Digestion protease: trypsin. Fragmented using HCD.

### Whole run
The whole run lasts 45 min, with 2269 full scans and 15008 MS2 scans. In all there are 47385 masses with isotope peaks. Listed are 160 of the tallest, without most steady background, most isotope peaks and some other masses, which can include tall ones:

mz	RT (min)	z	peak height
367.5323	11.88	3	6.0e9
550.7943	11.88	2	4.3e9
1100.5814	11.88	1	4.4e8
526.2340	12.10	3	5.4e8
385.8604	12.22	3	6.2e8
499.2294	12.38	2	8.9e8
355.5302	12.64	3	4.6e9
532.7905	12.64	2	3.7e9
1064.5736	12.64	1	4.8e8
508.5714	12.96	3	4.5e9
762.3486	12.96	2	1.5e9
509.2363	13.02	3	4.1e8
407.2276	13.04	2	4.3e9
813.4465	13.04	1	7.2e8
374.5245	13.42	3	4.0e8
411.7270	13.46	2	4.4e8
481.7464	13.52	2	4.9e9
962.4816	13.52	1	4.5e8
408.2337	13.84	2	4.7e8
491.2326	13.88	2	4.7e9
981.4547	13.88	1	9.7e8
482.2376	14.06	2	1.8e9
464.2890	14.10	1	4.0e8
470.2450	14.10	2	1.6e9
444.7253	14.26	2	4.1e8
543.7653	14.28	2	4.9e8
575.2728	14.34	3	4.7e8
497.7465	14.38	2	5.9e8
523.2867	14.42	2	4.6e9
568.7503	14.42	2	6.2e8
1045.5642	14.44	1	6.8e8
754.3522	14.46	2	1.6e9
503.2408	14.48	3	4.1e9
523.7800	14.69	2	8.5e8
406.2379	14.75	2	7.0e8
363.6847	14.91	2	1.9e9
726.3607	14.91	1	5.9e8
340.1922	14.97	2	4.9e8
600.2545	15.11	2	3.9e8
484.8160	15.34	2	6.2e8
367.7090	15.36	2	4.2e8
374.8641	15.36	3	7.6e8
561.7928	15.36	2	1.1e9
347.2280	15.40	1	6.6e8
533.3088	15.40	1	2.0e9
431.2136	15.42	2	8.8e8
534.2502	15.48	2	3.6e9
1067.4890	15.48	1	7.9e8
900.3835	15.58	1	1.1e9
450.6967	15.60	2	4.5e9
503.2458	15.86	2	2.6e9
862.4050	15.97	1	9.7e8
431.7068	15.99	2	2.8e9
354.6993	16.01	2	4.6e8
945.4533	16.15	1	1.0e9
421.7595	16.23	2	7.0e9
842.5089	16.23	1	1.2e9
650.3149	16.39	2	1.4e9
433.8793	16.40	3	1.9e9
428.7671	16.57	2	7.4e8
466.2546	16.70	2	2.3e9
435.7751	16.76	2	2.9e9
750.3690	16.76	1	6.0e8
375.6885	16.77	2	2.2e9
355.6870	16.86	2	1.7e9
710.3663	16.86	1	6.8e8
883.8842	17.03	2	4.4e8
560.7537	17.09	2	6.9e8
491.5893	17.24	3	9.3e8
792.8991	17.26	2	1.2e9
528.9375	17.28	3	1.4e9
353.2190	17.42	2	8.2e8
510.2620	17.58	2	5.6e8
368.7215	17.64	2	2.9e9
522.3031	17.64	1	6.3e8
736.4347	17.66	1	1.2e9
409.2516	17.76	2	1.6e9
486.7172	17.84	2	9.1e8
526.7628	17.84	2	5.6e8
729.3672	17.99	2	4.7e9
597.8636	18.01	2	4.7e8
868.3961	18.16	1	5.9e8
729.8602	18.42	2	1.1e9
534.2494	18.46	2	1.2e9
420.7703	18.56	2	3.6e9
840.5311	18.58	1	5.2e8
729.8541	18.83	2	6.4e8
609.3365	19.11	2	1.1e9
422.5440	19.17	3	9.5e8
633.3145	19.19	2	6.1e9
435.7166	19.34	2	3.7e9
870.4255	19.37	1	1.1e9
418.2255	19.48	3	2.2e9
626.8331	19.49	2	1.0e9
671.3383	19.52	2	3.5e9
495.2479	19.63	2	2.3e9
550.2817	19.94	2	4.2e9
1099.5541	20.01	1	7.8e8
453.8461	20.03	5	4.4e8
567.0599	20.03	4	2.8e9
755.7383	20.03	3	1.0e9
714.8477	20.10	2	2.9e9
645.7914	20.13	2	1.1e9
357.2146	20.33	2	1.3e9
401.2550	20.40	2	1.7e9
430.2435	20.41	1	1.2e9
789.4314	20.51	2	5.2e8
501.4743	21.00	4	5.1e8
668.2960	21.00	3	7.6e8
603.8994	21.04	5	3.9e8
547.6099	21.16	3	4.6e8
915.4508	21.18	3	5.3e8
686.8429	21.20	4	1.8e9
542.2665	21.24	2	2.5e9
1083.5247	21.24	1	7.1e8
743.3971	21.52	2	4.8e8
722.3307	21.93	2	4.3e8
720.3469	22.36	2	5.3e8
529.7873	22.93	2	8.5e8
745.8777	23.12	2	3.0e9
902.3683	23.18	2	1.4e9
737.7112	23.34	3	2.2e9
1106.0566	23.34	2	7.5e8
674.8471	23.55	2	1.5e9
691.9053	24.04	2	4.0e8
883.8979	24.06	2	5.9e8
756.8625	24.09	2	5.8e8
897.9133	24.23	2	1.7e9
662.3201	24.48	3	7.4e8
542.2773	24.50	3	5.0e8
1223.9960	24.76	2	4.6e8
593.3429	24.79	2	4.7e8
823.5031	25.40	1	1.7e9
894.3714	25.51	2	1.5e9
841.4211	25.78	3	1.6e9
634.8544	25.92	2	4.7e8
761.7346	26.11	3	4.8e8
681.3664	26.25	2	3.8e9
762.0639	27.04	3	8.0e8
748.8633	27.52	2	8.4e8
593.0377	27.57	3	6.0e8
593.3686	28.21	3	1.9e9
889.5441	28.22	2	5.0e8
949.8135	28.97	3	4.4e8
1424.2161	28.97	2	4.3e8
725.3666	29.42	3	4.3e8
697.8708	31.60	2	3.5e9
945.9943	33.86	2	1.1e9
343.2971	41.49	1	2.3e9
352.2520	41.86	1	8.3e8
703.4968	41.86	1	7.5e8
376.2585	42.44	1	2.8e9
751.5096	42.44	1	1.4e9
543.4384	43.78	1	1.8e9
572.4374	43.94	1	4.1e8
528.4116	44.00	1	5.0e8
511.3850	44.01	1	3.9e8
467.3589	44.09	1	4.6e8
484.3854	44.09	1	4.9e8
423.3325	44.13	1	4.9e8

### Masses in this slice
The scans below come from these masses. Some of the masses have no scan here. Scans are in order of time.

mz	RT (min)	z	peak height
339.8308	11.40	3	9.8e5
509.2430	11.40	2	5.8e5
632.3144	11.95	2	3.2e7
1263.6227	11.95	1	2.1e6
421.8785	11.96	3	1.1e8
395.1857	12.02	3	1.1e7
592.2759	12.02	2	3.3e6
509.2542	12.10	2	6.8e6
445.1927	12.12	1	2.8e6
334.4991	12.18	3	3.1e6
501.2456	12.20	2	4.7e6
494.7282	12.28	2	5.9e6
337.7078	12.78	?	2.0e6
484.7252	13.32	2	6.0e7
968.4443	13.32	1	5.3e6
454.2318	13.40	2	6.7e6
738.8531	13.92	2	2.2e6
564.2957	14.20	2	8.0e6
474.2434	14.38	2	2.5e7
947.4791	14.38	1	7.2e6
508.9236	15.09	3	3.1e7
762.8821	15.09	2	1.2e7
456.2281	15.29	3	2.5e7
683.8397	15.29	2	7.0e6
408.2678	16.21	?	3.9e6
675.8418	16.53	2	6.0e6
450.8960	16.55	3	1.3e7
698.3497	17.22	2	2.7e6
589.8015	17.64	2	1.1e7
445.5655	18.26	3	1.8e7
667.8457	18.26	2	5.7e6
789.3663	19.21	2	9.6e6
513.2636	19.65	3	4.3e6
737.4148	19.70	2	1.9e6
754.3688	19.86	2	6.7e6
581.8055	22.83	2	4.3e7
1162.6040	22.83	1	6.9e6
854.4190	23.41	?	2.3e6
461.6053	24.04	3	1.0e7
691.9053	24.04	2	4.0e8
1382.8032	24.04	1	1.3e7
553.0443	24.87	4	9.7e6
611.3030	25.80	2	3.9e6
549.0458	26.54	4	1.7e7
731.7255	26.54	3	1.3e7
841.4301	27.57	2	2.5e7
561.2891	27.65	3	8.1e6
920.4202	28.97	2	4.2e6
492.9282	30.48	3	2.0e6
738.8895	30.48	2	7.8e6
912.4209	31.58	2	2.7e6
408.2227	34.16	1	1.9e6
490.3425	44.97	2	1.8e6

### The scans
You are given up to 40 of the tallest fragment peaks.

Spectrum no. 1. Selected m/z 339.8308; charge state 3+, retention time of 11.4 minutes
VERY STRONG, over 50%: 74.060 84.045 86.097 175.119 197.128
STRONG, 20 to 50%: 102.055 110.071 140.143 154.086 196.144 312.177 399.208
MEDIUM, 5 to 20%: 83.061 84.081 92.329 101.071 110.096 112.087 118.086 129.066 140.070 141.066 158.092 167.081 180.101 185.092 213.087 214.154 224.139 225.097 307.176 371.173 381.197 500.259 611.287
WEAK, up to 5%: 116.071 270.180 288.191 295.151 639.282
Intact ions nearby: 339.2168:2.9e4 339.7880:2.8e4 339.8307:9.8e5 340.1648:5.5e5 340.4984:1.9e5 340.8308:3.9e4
Peptide: QLM(ox)ETSHR (confidence 99%)
Explained peaks:
m/z 175.119: y1
m/z 312.177: y2
m/z 399.208: y3
m/z 500.259: y4
m/z 158.092: y1-NH3
m/z 295.151: y2-NH3
m/z 381.197: y3-H2O
m/z 611.287: y5-H2O
m/z 224.139: b2-H2O
m/z 371.173: b3-H2O
m/z 101.071: a1
m/z 214.154: a2
m/z 74.060: imm T
m/z 84.045: imm E-H2O
m/z 86.097: imm L/I
m/z 102.055: imm E
m/z 110.071: imm H
m/z 112.087: imm R-NH3

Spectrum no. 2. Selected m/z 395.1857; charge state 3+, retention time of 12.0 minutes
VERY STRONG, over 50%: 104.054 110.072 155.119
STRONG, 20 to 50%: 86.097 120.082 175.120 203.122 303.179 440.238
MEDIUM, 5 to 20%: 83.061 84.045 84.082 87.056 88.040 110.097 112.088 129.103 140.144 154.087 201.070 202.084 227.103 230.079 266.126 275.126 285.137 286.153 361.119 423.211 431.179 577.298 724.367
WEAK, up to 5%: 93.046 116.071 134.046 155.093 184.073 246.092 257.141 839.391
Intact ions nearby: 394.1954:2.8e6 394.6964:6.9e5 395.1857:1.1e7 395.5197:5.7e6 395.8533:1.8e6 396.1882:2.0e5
Peptide: VMNDFHHQR (confidence 99%)
Explained peaks:
m/z 175.120: y1
m/z 303.179: y2
m/z 440.238: y3
m/z 577.298: y4
m/z 724.367: y5
m/z 839.391: y6
m/z 286.153: y2-NH3
m/z 423.211: y3-NH3
m/z 203.122: a2
m/z 202.084: int(ND-CO)
m/z 230.079: int(ND)
m/z 246.092: int(MN)
m/z 257.141: int(FH-CO)
m/z 266.126: int(HQ)
m/z 275.126: int(HH)
m/z 285.137: int(FH)
m/z 361.119: int(MND)
m/z 84.045: imm Q-NH3
m/z 87.056: imm N
m/z 88.040: imm D
m/z 104.054: imm M
m/z 110.072: imm H
m/z 112.088: imm R-NH3
m/z 120.082: imm F

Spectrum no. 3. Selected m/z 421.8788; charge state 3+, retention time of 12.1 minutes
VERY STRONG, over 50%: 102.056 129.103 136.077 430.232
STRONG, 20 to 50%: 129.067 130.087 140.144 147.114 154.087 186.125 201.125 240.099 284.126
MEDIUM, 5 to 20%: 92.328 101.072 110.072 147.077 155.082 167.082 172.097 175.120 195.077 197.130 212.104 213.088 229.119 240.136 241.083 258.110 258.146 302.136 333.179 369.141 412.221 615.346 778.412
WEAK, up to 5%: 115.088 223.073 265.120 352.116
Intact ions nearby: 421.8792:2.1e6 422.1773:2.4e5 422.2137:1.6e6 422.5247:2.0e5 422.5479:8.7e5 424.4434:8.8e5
Peptide: VEQEYGKPGEK (confidence 99%)
Explained peaks:
m/z 147.114: y1
m/z 333.179: y3
m/z 430.232: y4
m/z 615.346: y6
m/z 778.412: y7
m/z 229.119: b2
m/z 129.103: y1-H2O
m/z 130.087: y1-NH3
m/z 258.146: y2-H2O
m/z 412.221: y4-H2O
m/z 201.125: a2
m/z 284.126: int(PGE)
m/z 101.072: imm Q
m/z 102.056: imm E
m/z 136.077: imm Y

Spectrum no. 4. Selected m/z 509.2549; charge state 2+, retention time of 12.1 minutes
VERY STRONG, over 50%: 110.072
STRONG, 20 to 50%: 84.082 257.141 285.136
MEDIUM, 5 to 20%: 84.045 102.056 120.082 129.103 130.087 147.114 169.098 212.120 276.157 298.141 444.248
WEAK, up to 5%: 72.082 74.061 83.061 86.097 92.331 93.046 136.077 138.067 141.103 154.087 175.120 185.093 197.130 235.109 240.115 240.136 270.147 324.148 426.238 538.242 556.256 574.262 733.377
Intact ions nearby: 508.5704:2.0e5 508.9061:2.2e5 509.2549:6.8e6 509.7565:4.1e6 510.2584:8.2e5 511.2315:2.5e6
Peptide: HFSTTPAEK (confidence 99%)
Explained peaks:
m/z 147.114: y1
m/z 276.157: y2
m/z 444.248: y4
m/z 733.377: y7
m/z 285.136: b2
m/z 574.262: b5
m/z 129.103: y1-H2O
m/z 130.087: y1-NH3
m/z 426.238: y4-H2O
m/z 556.256: b5-H2O
m/z 257.141: a2
m/z 141.103: int(PA-CO)
m/z 169.098: int(PA)
m/z 235.109: int(FS)
m/z 270.147: int(TPA)
m/z 298.141: int(PAE)
m/z 74.061: imm T
m/z 84.045: imm E-H2O
m/z 84.082: imm K-NH3
m/z 102.056: imm E
m/z 110.072: imm H
m/z 120.082: imm F

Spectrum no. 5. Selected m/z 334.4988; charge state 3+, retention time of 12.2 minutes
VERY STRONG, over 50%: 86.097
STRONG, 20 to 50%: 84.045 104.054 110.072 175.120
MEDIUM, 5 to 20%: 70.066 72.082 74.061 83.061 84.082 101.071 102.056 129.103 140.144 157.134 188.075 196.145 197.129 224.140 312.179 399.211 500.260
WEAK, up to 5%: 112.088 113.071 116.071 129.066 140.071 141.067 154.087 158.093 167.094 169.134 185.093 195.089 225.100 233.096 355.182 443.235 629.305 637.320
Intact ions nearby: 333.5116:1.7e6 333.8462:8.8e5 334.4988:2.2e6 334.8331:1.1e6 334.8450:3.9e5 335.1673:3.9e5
Compared with scan 1, the neutral mass is about 16.00 Da lighter. Shared peaks include that scan's y1, y2, y3 and y4.
Peptide: QLMETSHR (confidence 99%)
Explained peaks:
m/z 175.120: y1
m/z 312.179: y2
m/z 399.211: y3
m/z 500.260: y4
m/z 629.305: y5
m/z 158.093: y1-NH3
m/z 224.140: b2-H2O
m/z 355.182: b3-H2O
m/z 101.071: a1
m/z 225.100: int(SH)
m/z 74.061: imm T
m/z 84.045: imm E-H2O
m/z 86.097: imm L/I
m/z 102.056: imm E
m/z 104.054: imm M
m/z 110.072: imm H
m/z 112.088: imm R-NH3

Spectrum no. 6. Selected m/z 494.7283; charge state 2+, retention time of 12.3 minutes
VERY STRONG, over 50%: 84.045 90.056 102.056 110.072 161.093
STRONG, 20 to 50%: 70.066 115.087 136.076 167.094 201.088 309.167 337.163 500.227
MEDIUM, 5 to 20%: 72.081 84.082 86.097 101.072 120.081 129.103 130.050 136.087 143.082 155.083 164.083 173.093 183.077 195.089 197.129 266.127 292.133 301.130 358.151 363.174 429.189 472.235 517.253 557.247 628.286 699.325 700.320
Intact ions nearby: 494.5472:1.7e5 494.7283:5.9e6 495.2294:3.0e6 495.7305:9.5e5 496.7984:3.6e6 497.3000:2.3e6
Peptide: AAGHYQAEAA (confidence 99%)
Explained peaks:
m/z 90.056: y1
m/z 161.093: y2
m/z 143.082: b2
m/z 337.163: b4
m/z 500.227: b5
m/z 628.286: b6
m/z 699.325: b7
m/z 115.087: a2
m/z 309.167: a4
m/z 472.235: a5
m/z 167.094: int(GH-CO)
m/z 173.093: int(AE-CO)
m/z 183.077: int(AE-H2O)
m/z 195.089: int(GH)
m/z 201.088: int(AE)
m/z 266.127: int(AGH)
m/z 301.130: int(HY)
m/z 358.151: int(GHY)
m/z 429.189: int(HYQ)
m/z 84.045: imm E-H2O
m/z 101.072: imm Q
m/z 102.056: imm E
m/z 110.072: imm H
m/z 136.076: imm Y

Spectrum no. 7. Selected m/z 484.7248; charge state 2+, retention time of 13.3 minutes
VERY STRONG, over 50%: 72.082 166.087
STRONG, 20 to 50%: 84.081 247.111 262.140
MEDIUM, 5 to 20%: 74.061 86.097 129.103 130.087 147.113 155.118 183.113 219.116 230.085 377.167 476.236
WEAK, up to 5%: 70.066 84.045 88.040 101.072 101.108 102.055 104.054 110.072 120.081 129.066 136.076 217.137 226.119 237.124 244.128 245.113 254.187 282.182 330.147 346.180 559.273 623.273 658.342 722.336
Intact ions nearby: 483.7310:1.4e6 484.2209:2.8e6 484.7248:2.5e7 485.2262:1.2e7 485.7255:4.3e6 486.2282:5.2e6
Peptide: VM(ox)VM(ox)VDDK (confidence 99%)
Explained peaks:
m/z 147.113: y1
m/z 262.140: y2
m/z 377.167: y3
m/z 476.236: y4
m/z 623.273: y5
m/z 722.336: y6
m/z 247.111: b2
m/z 346.180: b3
m/z 129.103: y1-H2O
m/z 130.087: y1-NH3
m/z 244.128: y2-H2O
m/z 245.113: y2-NH3
m/z 559.273: y5-CH4SO
m/z 658.342: y6-CH4SO
m/z 183.113: b2-CH4SO
m/z 282.182: b3-CH4SO
m/z 219.116: a2
m/z 72.082: imm V
m/z 84.081: imm K-NH3
m/z 88.040: imm D
m/z 101.108: imm K
m/z 104.054: imm M

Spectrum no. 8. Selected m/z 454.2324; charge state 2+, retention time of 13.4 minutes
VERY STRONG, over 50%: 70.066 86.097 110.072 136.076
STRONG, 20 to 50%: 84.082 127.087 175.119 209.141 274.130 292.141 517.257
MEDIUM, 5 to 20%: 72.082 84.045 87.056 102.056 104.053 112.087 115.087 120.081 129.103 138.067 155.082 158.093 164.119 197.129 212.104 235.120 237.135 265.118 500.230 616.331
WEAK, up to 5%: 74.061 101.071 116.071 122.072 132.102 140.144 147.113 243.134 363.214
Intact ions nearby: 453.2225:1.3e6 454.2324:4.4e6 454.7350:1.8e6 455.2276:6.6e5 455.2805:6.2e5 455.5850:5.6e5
Peptide: GPHVPNMR (confidence 98%)
Explained peaks:
m/z 175.119: y1
m/z 517.257: y4
m/z 616.331: y5
m/z 155.082: b2
m/z 292.141: b3
m/z 158.093: y1-NH3
m/z 500.230: y4-NH3
m/z 274.130: b3-H2O
m/z 127.087: a2
m/z 197.129: int(VP)
m/z 209.141: int(HV-CO)
m/z 212.104: int(PN)
m/z 235.120: int(PH)
m/z 237.135: int(HV)
m/z 70.066: imm P
m/z 72.082: imm V
m/z 87.056: imm N
m/z 104.053: imm M
m/z 110.072: imm H
m/z 112.087: imm R-NH3

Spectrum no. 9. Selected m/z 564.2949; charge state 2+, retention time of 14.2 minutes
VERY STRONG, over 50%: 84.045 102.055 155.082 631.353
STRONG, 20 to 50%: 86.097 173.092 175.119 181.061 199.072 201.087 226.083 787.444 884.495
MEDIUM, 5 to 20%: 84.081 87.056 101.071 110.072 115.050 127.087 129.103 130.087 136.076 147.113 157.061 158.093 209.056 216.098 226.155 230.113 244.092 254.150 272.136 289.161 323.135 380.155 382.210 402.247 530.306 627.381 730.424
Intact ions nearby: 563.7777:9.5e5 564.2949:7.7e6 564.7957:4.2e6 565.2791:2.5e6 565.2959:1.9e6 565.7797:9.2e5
Peptide: ENPGVTQLNR (confidence 99%)
Explained peaks:
m/z 175.119: y1
m/z 289.161: y2
m/z 402.247: y3
m/z 530.306: y4
m/z 631.353: y5
m/z 730.424: y6
m/z 787.444: y7
m/z 884.495: y8
m/z 244.092: b2
m/z 158.093: y1-NH3
m/z 272.136: y2-NH3
m/z 226.083: b2-H2O
m/z 323.135: b3-H2O
m/z 380.155: b4-H2O
m/z 102.055: a1
m/z 216.098: a2
m/z 127.087: int(PG-CO)
m/z 155.082: int(PG)
m/z 230.113: int(TQ)
m/z 254.150: int(PGV)
m/z 84.045: imm E-H2O
m/z 86.097: imm L/I
m/z 87.056: imm N
m/z 101.071: imm Q

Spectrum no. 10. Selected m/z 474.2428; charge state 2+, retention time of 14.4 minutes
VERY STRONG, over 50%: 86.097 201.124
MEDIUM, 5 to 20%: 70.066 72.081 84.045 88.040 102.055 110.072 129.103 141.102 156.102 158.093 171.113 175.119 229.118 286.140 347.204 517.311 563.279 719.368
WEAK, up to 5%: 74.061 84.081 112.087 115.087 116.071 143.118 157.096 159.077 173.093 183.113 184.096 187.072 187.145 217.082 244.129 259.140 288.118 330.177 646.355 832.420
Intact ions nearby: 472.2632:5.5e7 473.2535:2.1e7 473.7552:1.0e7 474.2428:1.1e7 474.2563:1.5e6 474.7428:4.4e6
Peptide: DIGVSEATR (confidence 98%)
Explained peaks:
m/z 175.119: y1
m/z 347.204: y3
m/z 563.279: y5
m/z 719.368: y7
m/z 229.118: b2
m/z 286.140: b3
m/z 158.093: y1-NH3
m/z 259.140: y2-NH3
m/z 330.177: y3-NH3
m/z 88.040: a1
m/z 201.124: a2
m/z 129.103: int(GV-CO)
m/z 143.118: int(IG-CO)
m/z 157.096: int(GV)
m/z 171.113: int(IG)
m/z 173.093: int(AT)
m/z 217.082: int(SE)
m/z 244.129: int(GVS)
m/z 288.118: int(SEA)
m/z 72.081: imm V
m/z 74.061: imm T
m/z 84.045: imm E-H2O
m/z 86.097: imm L/I
m/z 102.055: imm E
m/z 112.087: imm R-NH3

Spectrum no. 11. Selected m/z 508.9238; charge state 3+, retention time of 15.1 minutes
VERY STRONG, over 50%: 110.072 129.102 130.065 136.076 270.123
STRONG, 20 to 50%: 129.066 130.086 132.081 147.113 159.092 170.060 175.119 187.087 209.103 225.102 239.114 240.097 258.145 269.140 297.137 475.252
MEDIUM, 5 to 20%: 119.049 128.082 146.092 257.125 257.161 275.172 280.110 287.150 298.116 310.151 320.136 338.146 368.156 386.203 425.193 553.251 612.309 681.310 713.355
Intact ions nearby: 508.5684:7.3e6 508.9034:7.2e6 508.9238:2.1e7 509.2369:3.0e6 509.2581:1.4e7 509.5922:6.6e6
Peptide: QWQQQLTHAEQK (confidence 90%)
Explained peaks:
m/z 147.113: y1
m/z 275.172: y2
m/z 475.252: y4
m/z 612.309: y5
m/z 713.355: y6
m/z 129.102: y1-H2O
m/z 130.086: y1-NH3
m/z 257.161: y2-H2O
m/z 258.145: y2-NH3
m/z 386.203: y3-H2O
m/z 297.137: b2-H2O
m/z 298.116: b2-NH3
m/z 425.193: b3-H2O
m/z 553.251: b4-H2O
m/z 681.310: b5-H2O
m/z 287.150: a2
m/z 310.151: int(THA)
m/z 320.136: int(HAE-H2O)
m/z 338.146: int(HAE)
m/z 110.072: imm H
m/z 159.092: imm W

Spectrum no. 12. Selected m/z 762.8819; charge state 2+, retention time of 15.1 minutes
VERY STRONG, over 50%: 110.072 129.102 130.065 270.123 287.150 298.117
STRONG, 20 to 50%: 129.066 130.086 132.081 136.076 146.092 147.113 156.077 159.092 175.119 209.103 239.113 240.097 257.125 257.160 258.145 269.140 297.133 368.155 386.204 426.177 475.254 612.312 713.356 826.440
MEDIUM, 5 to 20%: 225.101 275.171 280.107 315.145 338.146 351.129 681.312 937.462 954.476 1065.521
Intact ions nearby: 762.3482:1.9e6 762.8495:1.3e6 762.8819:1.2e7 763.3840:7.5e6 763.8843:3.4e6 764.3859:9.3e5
Same neutral mass as scan 11, at another charge and at about the same time. The peaks in common include scan 11's y1, y2, y4, y5 and y6.
Peptide: QWQQQLTHAEQK (confidence 99%)
Explained peaks:
m/z 147.113: y1
m/z 275.171: y2
m/z 475.254: y4
m/z 612.312: y5
m/z 713.356: y6
m/z 826.440: y7
m/z 315.145: b2
m/z 129.102: y1-H2O
m/z 130.086: y1-NH3
m/z 257.160: y2-H2O
m/z 258.145: y2-NH3
m/z 386.204: y3-H2O
m/z 937.462: y8-NH3
m/z 1065.521: y9-NH3
m/z 297.133: b2-H2O
m/z 298.117: b2-NH3
m/z 426.177: b3-NH3
m/z 681.312: b5-H2O
m/z 287.150: a2
m/z 209.103: int(HA)
m/z 239.113: int(TH)
m/z 257.125: int(QQ)
m/z 338.146: int(HAE)
m/z 110.072: imm H
m/z 159.092: imm W

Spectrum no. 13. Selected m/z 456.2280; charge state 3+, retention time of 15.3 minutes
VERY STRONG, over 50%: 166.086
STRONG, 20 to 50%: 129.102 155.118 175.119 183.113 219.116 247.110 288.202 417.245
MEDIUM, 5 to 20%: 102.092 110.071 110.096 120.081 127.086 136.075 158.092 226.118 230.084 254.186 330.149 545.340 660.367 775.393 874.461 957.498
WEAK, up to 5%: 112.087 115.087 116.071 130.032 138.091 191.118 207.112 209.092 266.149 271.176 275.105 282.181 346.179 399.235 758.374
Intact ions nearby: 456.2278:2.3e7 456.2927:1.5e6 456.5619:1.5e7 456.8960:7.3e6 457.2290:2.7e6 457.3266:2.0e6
Against scan 7, the neutral mass is about 398.23 Da heavier. Shared peaks include that scan's b2 and b3. Moved by the same mass: scan 7's y1 to 545.340 (y4 here), y2 to 660.367 (y5 here), y3 to 775.393 (y6 here), y4 to 874.461 (y7 here).
Peptide: VM(ox)VM(ox)VDDKELR (confidence 99%)
Explained peaks:
m/z 175.119: y1
m/z 288.202: y2
m/z 417.245: y3
m/z 545.340: y4
m/z 660.367: y5
m/z 775.393: y6
m/z 874.461: y7
m/z 247.110: b2
m/z 346.179: b3
m/z 158.092: y1-NH3
m/z 271.176: y2-NH3
m/z 399.235: y3-H2O
m/z 758.374: y6-NH3
m/z 957.498: y8-CH4SO
m/z 183.113: b2-CH4SO
m/z 282.181: b3-CH4SO
m/z 219.116: a2
m/z 112.087: imm R-NH3

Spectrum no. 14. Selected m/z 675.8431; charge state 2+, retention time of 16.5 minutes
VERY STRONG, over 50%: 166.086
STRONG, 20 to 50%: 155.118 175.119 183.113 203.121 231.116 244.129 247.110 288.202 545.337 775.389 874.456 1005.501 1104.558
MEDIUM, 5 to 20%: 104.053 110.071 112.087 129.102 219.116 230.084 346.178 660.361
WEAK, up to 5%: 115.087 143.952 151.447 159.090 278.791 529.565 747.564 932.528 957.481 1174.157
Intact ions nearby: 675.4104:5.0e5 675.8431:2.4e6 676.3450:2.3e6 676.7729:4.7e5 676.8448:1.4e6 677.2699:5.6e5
Against scan 13, this peptide measures about 15.99 Da lighter. Recurring here: that scan's b2, b3, y1, y2, y4, y5, y6 and y7.
Peptide: VM(ox)VMVDDKELR (confidence 99%)
Explained peaks:
m/z 175.119: y1
m/z 288.202: y2
m/z 545.337: y4
m/z 660.361: y5
m/z 775.389: y6
m/z 874.456: y7
m/z 1005.501: y8
m/z 1104.558: y9
m/z 247.110: b2
m/z 346.178: b3
m/z 183.113: b2-CH4SO
m/z 219.116: a2
m/z 203.121: int(VM-CO)
m/z 231.116: int(VM)
m/z 244.129: int(DK)
m/z 104.053: imm M
m/z 112.087: imm R-NH3

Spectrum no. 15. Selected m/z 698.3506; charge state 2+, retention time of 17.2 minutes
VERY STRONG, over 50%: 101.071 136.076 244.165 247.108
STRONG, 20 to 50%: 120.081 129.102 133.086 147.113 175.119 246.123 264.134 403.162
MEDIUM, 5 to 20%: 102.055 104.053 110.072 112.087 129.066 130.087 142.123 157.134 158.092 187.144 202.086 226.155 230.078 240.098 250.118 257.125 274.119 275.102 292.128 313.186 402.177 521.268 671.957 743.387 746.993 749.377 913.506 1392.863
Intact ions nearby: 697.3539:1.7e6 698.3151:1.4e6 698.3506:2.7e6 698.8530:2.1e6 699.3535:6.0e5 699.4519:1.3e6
Peptide: QYQQVIDNYPK (confidence 99%)
Explained peaks:
m/z 147.113: y1
m/z 244.165: y2
m/z 521.268: y4
m/z 749.377: y6
m/z 292.128: b2
m/z 129.102: y1-H2O
m/z 130.087: y1-NH3
m/z 226.155: y2-H2O
m/z 274.119: b2-H2O
m/z 275.102: b2-NH3
m/z 402.177: b3-H2O
m/z 403.162: b3-NH3
m/z 101.071: a1
m/z 264.134: a2
m/z 230.078: int(DN)
m/z 257.125: int(QQ)
m/z 136.076: imm Y

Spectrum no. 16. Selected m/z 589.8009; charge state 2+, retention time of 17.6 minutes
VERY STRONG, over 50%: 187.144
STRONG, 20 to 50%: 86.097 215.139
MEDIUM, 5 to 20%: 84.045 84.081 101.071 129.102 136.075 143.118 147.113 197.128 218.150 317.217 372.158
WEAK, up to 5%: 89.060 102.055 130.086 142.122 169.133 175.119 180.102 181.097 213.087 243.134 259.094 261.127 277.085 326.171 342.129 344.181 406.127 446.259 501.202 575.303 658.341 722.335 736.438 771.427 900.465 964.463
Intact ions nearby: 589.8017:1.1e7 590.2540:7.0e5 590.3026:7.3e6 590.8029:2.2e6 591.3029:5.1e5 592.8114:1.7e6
Peptide: TLELM(ox)EEVAK (confidence 99%)
Explained peaks:
m/z 147.113: y1
m/z 218.150: y2
m/z 317.217: y3
m/z 446.259: y4
m/z 575.303: y5
m/z 722.335: y6
m/z 964.463: y8
m/z 215.139: b2
m/z 344.181: b3
m/z 129.102: y1-H2O
m/z 130.086: y1-NH3
m/z 658.341: y6-CH4SO
m/z 771.427: y7-CH4SO
m/z 900.465: y8-CH4SO
m/z 197.128: b2-H2O
m/z 326.171: b3-H2O
m/z 187.144: a2
m/z 243.134: int(LE)
m/z 259.094: int(EE)
m/z 261.127: int(LM(ox))
m/z 277.085: int(M(ox)E)
m/z 406.127: int(M(ox)EE)
m/z 84.045: imm E-H2O
m/z 84.081: imm K-NH3
m/z 86.097: imm L/I
m/z 102.055: imm E

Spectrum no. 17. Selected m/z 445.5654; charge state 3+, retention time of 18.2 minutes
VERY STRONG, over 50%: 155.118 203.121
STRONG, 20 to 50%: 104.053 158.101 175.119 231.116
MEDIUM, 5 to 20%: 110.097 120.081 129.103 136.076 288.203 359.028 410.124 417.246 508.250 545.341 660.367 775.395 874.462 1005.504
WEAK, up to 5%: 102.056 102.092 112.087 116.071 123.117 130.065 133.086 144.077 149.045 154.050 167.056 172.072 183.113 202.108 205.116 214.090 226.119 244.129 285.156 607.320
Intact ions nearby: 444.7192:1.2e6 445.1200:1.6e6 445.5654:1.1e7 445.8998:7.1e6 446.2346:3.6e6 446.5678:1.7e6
Against scan 14, the neutral mass is about 16.00 Da lighter. Shared peaks include scan 14's y1, y2, y4, y5, y6, y7 and y8. Moved by the same mass: scan 14's b2 to 231.116.
Peptide: VMVMVDDKELR (confidence 99%)
Explained peaks:
m/z 175.119: y1
m/z 288.203: y2
m/z 417.246: y3
m/z 545.341: y4
m/z 660.367: y5
m/z 775.395: y6
m/z 874.462: y7
m/z 1005.504: y8
m/z 231.116: b2
m/z 203.121: a2
m/z 244.129: int(DK)
m/z 102.056: imm E
m/z 104.053: imm M
m/z 112.087: imm R-NH3

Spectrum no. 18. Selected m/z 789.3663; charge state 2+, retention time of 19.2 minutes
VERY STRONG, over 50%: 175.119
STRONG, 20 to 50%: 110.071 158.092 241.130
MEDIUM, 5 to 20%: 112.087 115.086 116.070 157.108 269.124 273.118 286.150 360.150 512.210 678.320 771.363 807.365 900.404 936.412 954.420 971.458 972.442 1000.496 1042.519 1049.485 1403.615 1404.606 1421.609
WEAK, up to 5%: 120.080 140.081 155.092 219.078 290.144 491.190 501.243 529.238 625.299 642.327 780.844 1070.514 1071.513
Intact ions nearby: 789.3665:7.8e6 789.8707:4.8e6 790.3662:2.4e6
Peptide: RENELEEAVMSDR (confidence 99%)
Explained peaks:
m/z 175.119: y1
m/z 290.144: y2
m/z 678.320: y6
m/z 807.365: y7
m/z 936.412: y8
m/z 1049.485: y9
m/z 1421.609: y12
m/z 286.150: b2
m/z 529.238: b4
m/z 642.327: b5
m/z 771.363: b6
m/z 900.404: b7
m/z 971.458: b8
m/z 1070.514: b9
m/z 1403.615: b12
m/z 157.108: y1-H2O
m/z 158.092: y1-NH3
m/z 273.118: y2-NH3
m/z 360.150: y3-NH3
m/z 491.190: y4-NH3
m/z 1404.606: y12-NH3
m/z 269.124: b2-NH3
m/z 512.210: b4-NH3
m/z 625.299: b5-NH3
m/z 954.420: b8-NH3
m/z 501.243: a4
m/z 1042.519: a9
m/z 780.844: precursor-NH3^2+
m/z 219.078: int(MS)
m/z 112.087: imm R-NH3
m/z 1071.513: b9 iso1

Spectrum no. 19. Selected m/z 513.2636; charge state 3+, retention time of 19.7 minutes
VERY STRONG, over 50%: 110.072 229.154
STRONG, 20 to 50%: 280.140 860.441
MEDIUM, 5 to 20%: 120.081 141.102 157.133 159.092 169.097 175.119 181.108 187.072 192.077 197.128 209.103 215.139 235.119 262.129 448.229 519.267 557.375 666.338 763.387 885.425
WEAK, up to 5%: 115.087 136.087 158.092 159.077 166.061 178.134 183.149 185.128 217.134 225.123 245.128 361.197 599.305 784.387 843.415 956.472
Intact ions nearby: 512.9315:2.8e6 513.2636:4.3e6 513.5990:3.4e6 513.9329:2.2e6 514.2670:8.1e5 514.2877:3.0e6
Peptide: ELELPATGQHTWR (confidence 99%)
Explained peaks:
m/z 175.119: y1
m/z 361.197: y2
m/z 599.305: y4
m/z 784.387: y6
m/z 885.425: y7
m/z 956.472: y8
m/z 158.092: y1-NH3
m/z 225.123: b2-H2O
m/z 215.139: a2
m/z 110.072: imm H
m/z 159.092: imm W

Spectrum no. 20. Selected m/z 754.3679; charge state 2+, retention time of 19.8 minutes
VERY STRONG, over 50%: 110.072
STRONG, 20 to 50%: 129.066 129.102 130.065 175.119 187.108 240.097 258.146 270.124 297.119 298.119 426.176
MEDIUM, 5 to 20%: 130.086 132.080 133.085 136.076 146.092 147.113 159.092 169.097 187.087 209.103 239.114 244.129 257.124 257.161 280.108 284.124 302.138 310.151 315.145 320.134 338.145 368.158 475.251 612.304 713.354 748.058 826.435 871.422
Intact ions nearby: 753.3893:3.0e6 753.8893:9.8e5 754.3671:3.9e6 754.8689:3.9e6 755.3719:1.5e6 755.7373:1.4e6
Against scan 12, this peptide measures about 17.03 Da lighter. The peaks in common include that scan's y1, y4, y5, y6 and y7. Shifted by that mass: that scan's b2 to 298.119.
Peptide: (pyro)-QWQQQLTHAEQK (confidence 99%)
Explained peaks:
m/z 147.113: y1
m/z 475.251: y4
m/z 612.304: y5
m/z 713.354: y6
m/z 826.435: y7
m/z 298.119: b2
m/z 426.176: b3
m/z 129.102: y1-H2O
m/z 130.086: y1-NH3
m/z 257.161: y2-H2O
m/z 258.146: y2-NH3
m/z 280.108: b2-H2O
m/z 270.124: a2
m/z 209.103: int(HA)
m/z 239.114: int(TH)
m/z 257.124: int(QQ)
m/z 310.151: int(THA)
m/z 315.145: int(WQ)
m/z 320.134: int(HAE-H2O)
m/z 338.145: int(HAE)
m/z 110.072: imm H
m/z 159.092: imm W

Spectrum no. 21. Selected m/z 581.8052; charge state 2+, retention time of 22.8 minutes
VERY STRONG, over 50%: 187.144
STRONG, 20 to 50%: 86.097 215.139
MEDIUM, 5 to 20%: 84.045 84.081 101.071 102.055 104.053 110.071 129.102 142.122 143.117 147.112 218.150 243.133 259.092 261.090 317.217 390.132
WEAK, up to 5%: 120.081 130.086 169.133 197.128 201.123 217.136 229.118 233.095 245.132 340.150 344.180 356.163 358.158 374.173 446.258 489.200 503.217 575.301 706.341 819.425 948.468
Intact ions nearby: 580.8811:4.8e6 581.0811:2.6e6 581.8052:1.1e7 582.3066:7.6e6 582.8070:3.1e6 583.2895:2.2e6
Against scan 16, this peptide measures about 15.99 Da lighter. Shared peaks include that scan's b2, b3, y1, y2, y3, y4 and y5. Moved by the same mass: that scan's y6 to 706.341, y8 to 948.468.
Peptide: TLELMEEVAK (confidence 99%)
Explained peaks:
m/z 147.112: y1
m/z 218.150: y2
m/z 317.217: y3
m/z 446.258: y4
m/z 575.301: y5
m/z 706.341: y6
m/z 819.425: y7
m/z 948.468: y8
m/z 215.139: b2
m/z 344.180: b3
m/z 129.102: y1-H2O
m/z 130.086: y1-NH3
m/z 201.123: y2-NH3
m/z 197.128: b2-H2O
m/z 187.144: a2
m/z 217.136: int(LM-CO)
m/z 229.118: int(EV)
m/z 233.095: int(ME-CO)
m/z 243.133: int(LE)
m/z 245.132: int(LM)
m/z 259.092: int(EE)
m/z 261.090: int(ME)
m/z 340.150: int(EEV-H2O)
m/z 356.163: int(ELM-H2O)
m/z 358.158: int(EEV)
m/z 374.173: int(ELM)
m/z 390.132: int(MEE)
m/z 489.200: int(MEEV)
m/z 503.217: int(ELME)
m/z 84.045: imm E-H2O
m/z 84.081: imm K-NH3
m/z 86.097: imm L/I
m/z 102.055: imm E
m/z 104.053: imm M

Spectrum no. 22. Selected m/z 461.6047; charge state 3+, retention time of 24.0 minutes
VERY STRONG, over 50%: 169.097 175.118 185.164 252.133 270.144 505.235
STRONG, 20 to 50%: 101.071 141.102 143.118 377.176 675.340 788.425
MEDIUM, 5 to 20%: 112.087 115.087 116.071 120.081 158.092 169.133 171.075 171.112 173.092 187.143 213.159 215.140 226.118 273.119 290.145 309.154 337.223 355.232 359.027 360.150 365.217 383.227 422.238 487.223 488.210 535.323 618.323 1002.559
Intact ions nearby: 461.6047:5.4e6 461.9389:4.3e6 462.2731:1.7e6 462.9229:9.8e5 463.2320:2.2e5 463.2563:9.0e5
Peptide: VIPATILGIQSDR (confidence 99%)
Explained peaks:
m/z 175.118: y1
m/z 290.145: y2
m/z 377.176: y3
m/z 505.235: y4
m/z 618.323: y5
m/z 675.340: y6
m/z 788.425: y7
m/z 1002.559: y9
m/z 213.159: b2
m/z 158.092: y1-NH3
m/z 273.119: y2-NH3
m/z 360.150: y3-NH3
m/z 487.223: y4-H2O
m/z 488.210: y4-NH3
m/z 185.164: a2
m/z 141.102: int(PA-CO)
m/z 143.118: int(LG-CO)
m/z 169.097: int(PA)
m/z 171.112: int(LG)
m/z 173.092: int(AT)
m/z 187.143: int(TI-CO)
m/z 215.140: int(TI)
m/z 252.133: int(PAT-H2O)
m/z 270.144: int(PAT)
m/z 383.227: int(IPAT)
m/z 101.071: imm Q
m/z 112.087: imm R-NH3

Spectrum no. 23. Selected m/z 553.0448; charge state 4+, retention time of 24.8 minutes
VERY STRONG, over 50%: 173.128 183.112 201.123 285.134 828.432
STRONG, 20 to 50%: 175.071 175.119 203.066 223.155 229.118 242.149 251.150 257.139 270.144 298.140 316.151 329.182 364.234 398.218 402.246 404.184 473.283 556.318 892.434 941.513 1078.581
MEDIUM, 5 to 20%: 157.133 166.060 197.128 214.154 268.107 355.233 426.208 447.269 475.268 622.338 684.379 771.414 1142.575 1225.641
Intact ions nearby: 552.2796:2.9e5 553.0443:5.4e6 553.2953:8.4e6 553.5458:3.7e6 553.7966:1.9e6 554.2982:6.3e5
Peptide: LDSLQLLHFHLGSQM(ox)ANIR (confidence 45%); or LDSIQLLHFHLGSQM(ox)ANIR (confidence 45%)
Explained peaks (top candidate):
m/z 175.119: y1
m/z 402.246: y3
m/z 473.283: y4
m/z 892.434: y8
m/z 1142.575: y10
m/z 229.118: b2
m/z 316.151: b3
m/z 556.318: y5-CH4SO
m/z 684.379: y6-CH4SO
m/z 771.414: y7-CH4SO
m/z 828.432: y8-CH4SO
m/z 941.513: y9-CH4SO
m/z 1078.581: y10-CH4SO
m/z 1225.641: y11-CH4SO
m/z 298.140: b3-H2O
m/z 201.123: a2
m/z 329.182: int(SLQ)
m/z 355.233: int(LQL)
m/z 364.234: int(LLH)
m/z 398.218: int(LHF)

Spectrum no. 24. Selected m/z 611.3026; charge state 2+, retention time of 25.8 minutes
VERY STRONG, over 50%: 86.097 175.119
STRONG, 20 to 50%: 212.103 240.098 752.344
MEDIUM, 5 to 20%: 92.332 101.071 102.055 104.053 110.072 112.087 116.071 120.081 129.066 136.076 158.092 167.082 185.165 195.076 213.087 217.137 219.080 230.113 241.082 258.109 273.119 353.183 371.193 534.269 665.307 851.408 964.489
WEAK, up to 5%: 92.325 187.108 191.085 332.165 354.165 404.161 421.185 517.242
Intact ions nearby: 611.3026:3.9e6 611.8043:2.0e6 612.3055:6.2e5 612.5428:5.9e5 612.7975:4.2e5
Peptide: QELVSMLMDR (confidence 99%)
Explained peaks:
m/z 175.119: y1
m/z 421.185: y3
m/z 534.269: y4
m/z 665.307: y5
m/z 752.344: y6
m/z 851.408: y7
m/z 964.489: y8
m/z 258.109: b2
m/z 371.193: b3
m/z 158.092: y1-NH3
m/z 273.119: y2-NH3
m/z 404.161: y3-NH3
m/z 517.242: y4-NH3
m/z 240.098: b2-H2O
m/z 241.082: b2-NH3
m/z 353.183: b3-H2O
m/z 354.165: b3-NH3
m/z 101.071: a1
m/z 230.113: a2
m/z 187.108: int(VS)
m/z 191.085: int(SM-CO)
m/z 219.080: int(SM)
m/z 332.165: int(SML)
m/z 86.097: imm L/I
m/z 102.055: imm E
m/z 104.053: imm M
m/z 112.087: imm R-NH3

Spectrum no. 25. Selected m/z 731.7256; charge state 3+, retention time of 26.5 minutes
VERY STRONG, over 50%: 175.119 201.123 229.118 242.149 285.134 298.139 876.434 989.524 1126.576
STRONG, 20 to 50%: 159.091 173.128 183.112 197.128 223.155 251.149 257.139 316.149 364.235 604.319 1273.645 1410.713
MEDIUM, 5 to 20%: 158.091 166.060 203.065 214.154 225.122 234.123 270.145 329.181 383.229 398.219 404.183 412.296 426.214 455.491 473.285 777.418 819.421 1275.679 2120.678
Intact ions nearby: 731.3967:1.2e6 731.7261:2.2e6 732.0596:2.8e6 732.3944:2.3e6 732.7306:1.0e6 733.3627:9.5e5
Peptide: LDSLQLLHFHLGSQMANIR (confidence 50%); or LDSIQLLHFHLGSQMANIR (confidence 50%)
Explained peaks (top candidate):
m/z 175.119: y1
m/z 473.285: y4
m/z 604.319: y5
m/z 819.421: y7
m/z 876.434: y8
m/z 989.524: y9
m/z 1126.576: y10
m/z 1273.645: y11
m/z 1410.713: y12
m/z 229.118: b2
m/z 316.149: b3
m/z 158.091: y1-NH3
m/z 298.139: b3-H2O
m/z 201.123: a2
m/z 203.065: int(DS)
m/z 214.154: int(LQ-CO)
m/z 223.155: int(LH-CO)
m/z 242.149: int(LQ)
m/z 251.149: int(LH)
m/z 257.139: int(HF-CO)
m/z 285.134: int(HF)
m/z 329.181: int(SLQ)
m/z 364.235: int(LLH)
m/z 398.219: int(LHF)

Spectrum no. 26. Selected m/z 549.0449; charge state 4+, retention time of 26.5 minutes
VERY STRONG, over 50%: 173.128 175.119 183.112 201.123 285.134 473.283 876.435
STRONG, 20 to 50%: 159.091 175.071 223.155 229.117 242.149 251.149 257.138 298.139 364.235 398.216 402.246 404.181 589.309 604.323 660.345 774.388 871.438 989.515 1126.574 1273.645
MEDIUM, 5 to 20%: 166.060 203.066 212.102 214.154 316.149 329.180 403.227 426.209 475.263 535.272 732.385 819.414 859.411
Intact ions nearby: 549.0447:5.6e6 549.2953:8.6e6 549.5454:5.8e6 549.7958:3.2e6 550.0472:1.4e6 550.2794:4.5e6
Peptide: LDSLQLLHFHLGSQMANIR (confidence 50%); or LDSIQLLHFHLGSQMANIR (confidence 50%)
Explained peaks (top candidate):
m/z 175.119: y1
m/z 402.246: y3
m/z 473.283: y4
m/z 604.323: y5
m/z 732.385: y6
m/z 819.414: y7
m/z 876.435: y8
m/z 989.515: y9
m/z 1126.574: y10
m/z 1273.645: y11
m/z 229.117: b2
m/z 316.149: b3
m/z 859.411: y8-NH3
m/z 298.139: b3-H2O
m/z 201.123: a2
m/z 175.071: int(DS-CO)
m/z 203.066: int(DS)
m/z 214.154: int(LQ-CO)
m/z 223.155: int(LH-CO)
m/z 242.149: int(LQ)
m/z 251.149: int(LH)
m/z 257.138: int(HF-CO)
m/z 285.134: int(HF)
m/z 329.180: int(SLQ)
m/z 364.235: int(LLH)
m/z 398.216: int(LHF)

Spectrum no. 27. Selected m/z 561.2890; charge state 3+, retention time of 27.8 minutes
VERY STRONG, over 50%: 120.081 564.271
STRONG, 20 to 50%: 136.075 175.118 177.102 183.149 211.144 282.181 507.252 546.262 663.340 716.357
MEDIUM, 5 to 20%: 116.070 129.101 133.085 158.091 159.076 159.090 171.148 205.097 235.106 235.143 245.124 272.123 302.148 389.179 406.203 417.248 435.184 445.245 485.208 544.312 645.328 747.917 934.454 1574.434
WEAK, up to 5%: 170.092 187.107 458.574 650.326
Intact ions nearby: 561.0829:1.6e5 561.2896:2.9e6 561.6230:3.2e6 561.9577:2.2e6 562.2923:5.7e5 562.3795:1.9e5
Peptide: GFPLAYVGDVVGTGSSR (confidence 99%)
Explained peaks:
m/z 175.118: y1
m/z 406.203: y4
m/z 507.252: y5
m/z 564.271: y6
m/z 663.340: y7
m/z 934.454: y10
m/z 205.097: b2
m/z 302.148: b3
m/z 158.091: y1-NH3
m/z 245.124: y2-NH3
m/z 389.179: y4-NH3
m/z 546.262: y6-H2O
m/z 645.328: y7-H2O
m/z 177.102: a2
m/z 159.076: int(GT)
m/z 183.149: int(PL-CO)
m/z 211.144: int(PL)
m/z 235.106: int(AY)
m/z 272.123: int(VGD)
m/z 282.181: int(PLA)
m/z 435.184: int(YVGD)
m/z 445.245: int(PLAY)
m/z 544.312: int(PLAYV)
m/z 120.081: imm F
m/z 136.075: imm Y

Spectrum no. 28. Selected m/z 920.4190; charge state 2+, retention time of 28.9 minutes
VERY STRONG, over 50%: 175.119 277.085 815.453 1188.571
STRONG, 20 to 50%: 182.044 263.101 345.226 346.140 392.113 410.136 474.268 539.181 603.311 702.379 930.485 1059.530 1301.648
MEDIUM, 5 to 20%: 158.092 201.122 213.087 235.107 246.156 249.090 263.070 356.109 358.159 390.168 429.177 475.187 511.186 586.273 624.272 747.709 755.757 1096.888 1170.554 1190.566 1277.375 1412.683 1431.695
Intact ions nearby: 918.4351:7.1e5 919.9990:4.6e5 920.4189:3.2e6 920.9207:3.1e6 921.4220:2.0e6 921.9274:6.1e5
Peptide: FDM(ox)EIEEDLVEEVAR (confidence 99%)
Explained peaks:
m/z 175.119: y1
m/z 246.156: y2
m/z 345.226: y3
m/z 474.268: y4
m/z 603.311: y5
m/z 702.379: y6
m/z 815.453: y7
m/z 930.485: y8
m/z 1059.530: y9
m/z 1188.571: y10
m/z 1301.648: y11
m/z 263.101: b2
m/z 410.136: b3
m/z 539.181: b4
m/z 158.092: y1-NH3
m/z 586.273: y5-NH3
m/z 1170.554: y10-H2O
m/z 1412.683: y12-H2O
m/z 346.140: b3-CH4SO
m/z 235.107: a2
m/z 511.186: a4
m/z 249.090: int(M(ox)E-CO)
m/z 263.070: int(DM(ox))
m/z 277.085: int(M(ox)E)
m/z 358.159: int(EDL)
m/z 390.168: int(M(ox)EI)
m/z 392.113: int(DM(ox)E)

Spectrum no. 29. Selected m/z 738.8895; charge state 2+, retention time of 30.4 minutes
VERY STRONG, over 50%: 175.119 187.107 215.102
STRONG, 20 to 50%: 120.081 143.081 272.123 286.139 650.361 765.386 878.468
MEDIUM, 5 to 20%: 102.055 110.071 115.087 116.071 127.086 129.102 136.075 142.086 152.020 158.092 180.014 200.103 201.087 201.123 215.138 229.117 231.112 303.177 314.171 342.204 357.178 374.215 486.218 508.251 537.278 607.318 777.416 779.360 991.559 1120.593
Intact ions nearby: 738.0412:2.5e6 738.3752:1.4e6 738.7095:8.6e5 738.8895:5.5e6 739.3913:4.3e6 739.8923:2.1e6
Peptide: DVAAELLDIYAQR (confidence 99%)
Explained peaks:
m/z 175.119: y1
m/z 303.177: y2
m/z 374.215: y3
m/z 537.278: y4
m/z 650.361: y5
m/z 765.386: y6
m/z 878.468: y7
m/z 991.559: y8
m/z 1120.593: y9
m/z 215.102: b2
m/z 286.139: b3
m/z 357.178: b4
m/z 486.218: b5
m/z 158.092: y1-NH3
m/z 187.107: a2
m/z 115.087: int(AA-CO)
m/z 143.081: int(AA)
m/z 200.103: int(AQ)
m/z 201.087: int(AE)
m/z 201.123: int(LD-CO)
m/z 229.117: int(LD)
m/z 272.123: int(AAE)
m/z 314.171: int(AEL)
m/z 342.204: int(LLD)
m/z 102.055: imm E
m/z 136.075: imm Y

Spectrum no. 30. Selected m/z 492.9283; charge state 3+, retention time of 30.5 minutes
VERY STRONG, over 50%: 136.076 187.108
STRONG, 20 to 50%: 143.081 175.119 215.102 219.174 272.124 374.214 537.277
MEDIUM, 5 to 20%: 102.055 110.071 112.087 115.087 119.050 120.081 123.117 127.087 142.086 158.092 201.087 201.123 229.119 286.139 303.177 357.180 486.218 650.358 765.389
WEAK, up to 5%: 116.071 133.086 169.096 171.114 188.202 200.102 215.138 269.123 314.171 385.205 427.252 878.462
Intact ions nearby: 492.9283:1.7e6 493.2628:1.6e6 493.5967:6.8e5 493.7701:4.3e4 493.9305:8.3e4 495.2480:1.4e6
Same neutral mass as scan 29, at another charge and at about the same time. Recurring here: scan 29's b4, b5, y1, y2, y3, y4, y5 and y6.
Peptide: DVAAELLDIYAQR (confidence 99%)
Explained peaks:
m/z 175.119: y1
m/z 303.177: y2
m/z 374.214: y3
m/z 537.277: y4
m/z 650.358: y5
m/z 765.389: y6
m/z 215.102: b2
m/z 286.139: b3
m/z 357.180: b4
m/z 486.218: b5
m/z 158.092: y1-NH3
m/z 187.108: a2
m/z 115.087: int(AA-CO)
m/z 143.081: int(AA)
m/z 171.114: int(VA)
m/z 200.102: int(AQ)
m/z 201.087: int(AE)
m/z 201.123: int(LD-CO)
m/z 229.119: int(LD)
m/z 272.124: int(AAE)
m/z 314.171: int(AEL)
m/z 385.205: int(AAEL)
m/z 427.252: int(AELL)
m/z 102.055: imm E
m/z 112.087: imm R-NH3
m/z 136.076: imm Y

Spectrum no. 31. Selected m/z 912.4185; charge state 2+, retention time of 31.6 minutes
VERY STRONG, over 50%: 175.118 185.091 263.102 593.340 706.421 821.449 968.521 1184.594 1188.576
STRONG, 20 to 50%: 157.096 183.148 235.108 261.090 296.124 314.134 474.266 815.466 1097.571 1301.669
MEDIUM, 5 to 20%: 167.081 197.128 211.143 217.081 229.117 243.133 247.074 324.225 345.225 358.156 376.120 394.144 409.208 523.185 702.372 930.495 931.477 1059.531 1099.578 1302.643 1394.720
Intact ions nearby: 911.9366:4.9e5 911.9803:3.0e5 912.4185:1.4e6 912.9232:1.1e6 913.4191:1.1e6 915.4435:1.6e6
Compared with scan 28, this peptide measures about 16.00 Da lighter. Recurring here: that scan's y3, y4, y6, y7, y8, y9, y10 and y11. Shifted by that mass: that scan's b3 to 394.144, b4 to 523.185.
Peptide: FDMEIEEDLVEEVAR (confidence 99%)
Explained peaks:
m/z 175.118: y1
m/z 345.225: y3
m/z 474.266: y4
m/z 702.372: y6
m/z 815.466: y7
m/z 930.495: y8
m/z 1059.531: y9
m/z 1188.576: y10
m/z 1301.669: y11
m/z 263.102: b2
m/z 394.144: b3
m/z 523.185: b4
m/z 235.108: a2
m/z 376.120: int(DME)

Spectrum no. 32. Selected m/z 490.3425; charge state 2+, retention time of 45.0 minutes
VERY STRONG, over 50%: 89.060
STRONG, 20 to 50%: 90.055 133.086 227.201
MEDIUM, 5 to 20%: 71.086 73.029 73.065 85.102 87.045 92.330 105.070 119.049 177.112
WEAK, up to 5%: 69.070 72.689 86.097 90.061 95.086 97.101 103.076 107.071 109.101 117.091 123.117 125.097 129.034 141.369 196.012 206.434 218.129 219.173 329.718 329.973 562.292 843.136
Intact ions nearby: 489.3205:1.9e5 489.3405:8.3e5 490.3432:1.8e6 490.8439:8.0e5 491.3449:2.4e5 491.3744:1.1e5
Peptide: unknown

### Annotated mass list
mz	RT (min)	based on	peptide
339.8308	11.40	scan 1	QLM(ox)ETSHR
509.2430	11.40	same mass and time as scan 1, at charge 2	QLM(ox)ETSHR
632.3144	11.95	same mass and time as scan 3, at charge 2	VEQEYGKPGEK
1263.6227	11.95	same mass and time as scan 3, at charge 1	VEQEYGKPGEK
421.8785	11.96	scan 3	VEQEYGKPGEK
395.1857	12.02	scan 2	VMNDFHHQR
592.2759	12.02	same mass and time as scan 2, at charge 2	VMNDFHHQR
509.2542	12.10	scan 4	HFSTTPAEK
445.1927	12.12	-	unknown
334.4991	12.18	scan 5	QLMETSHR
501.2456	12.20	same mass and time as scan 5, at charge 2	QLMETSHR
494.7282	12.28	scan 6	AAGHYQAEAA
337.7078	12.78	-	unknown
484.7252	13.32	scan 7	VM(ox)VM(ox)VDDK
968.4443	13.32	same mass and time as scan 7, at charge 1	VM(ox)VM(ox)VDDK
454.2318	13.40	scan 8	GPHVPNMR
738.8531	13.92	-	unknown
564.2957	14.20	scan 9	ENPGVTQLNR
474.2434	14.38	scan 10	DIGVSEATR
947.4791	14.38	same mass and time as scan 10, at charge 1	DIGVSEATR
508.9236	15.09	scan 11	QWQQQLTHAEQK
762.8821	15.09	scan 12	QWQQQLTHAEQK
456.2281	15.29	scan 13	VM(ox)VM(ox)VDDKELR
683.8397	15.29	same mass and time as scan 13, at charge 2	VM(ox)VM(ox)VDDKELR
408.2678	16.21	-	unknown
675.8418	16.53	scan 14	VM(ox)VMVDDKELR
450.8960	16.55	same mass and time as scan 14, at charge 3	VM(ox)VMVDDKELR
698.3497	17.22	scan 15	QYQQVIDNYPK
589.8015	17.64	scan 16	TLELM(ox)EEVAK
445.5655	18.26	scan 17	VMVMVDDKELR
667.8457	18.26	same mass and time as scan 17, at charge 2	VMVMVDDKELR
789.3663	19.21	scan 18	RENELEEAVMSDR
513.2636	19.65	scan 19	ELELPATGQHTWR
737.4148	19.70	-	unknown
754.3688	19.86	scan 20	(pyro)-QWQQQLTHAEQK
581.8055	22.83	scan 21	TLELMEEVAK
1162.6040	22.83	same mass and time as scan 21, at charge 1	TLELMEEVAK
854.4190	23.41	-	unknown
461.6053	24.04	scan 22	VIPATILGIQSDR
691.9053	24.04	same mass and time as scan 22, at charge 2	VIPATILGIQSDR
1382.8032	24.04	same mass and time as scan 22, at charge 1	VIPATILGIQSDR
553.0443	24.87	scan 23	LDSLQLLHFHLGSQM(ox)ANIR (I or L uncertain)
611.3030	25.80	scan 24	QELVSMLMDR
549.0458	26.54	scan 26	LDSLQLLHFHLGSQMANIR (I or L uncertain)
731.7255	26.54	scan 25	LDSLQLLHFHLGSQMANIR (I or L uncertain)
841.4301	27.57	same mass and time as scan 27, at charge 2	GFPLAYVGDVVGTGSSR
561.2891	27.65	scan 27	GFPLAYVGDVVGTGSSR
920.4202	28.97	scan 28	FDM(ox)EIEEDLVEEVAR
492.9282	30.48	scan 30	DVAAELLDIYAQR
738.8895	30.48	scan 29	DVAAELLDIYAQR
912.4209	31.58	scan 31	FDMEIEEDLVEEVAR
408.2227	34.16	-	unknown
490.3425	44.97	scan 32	unknown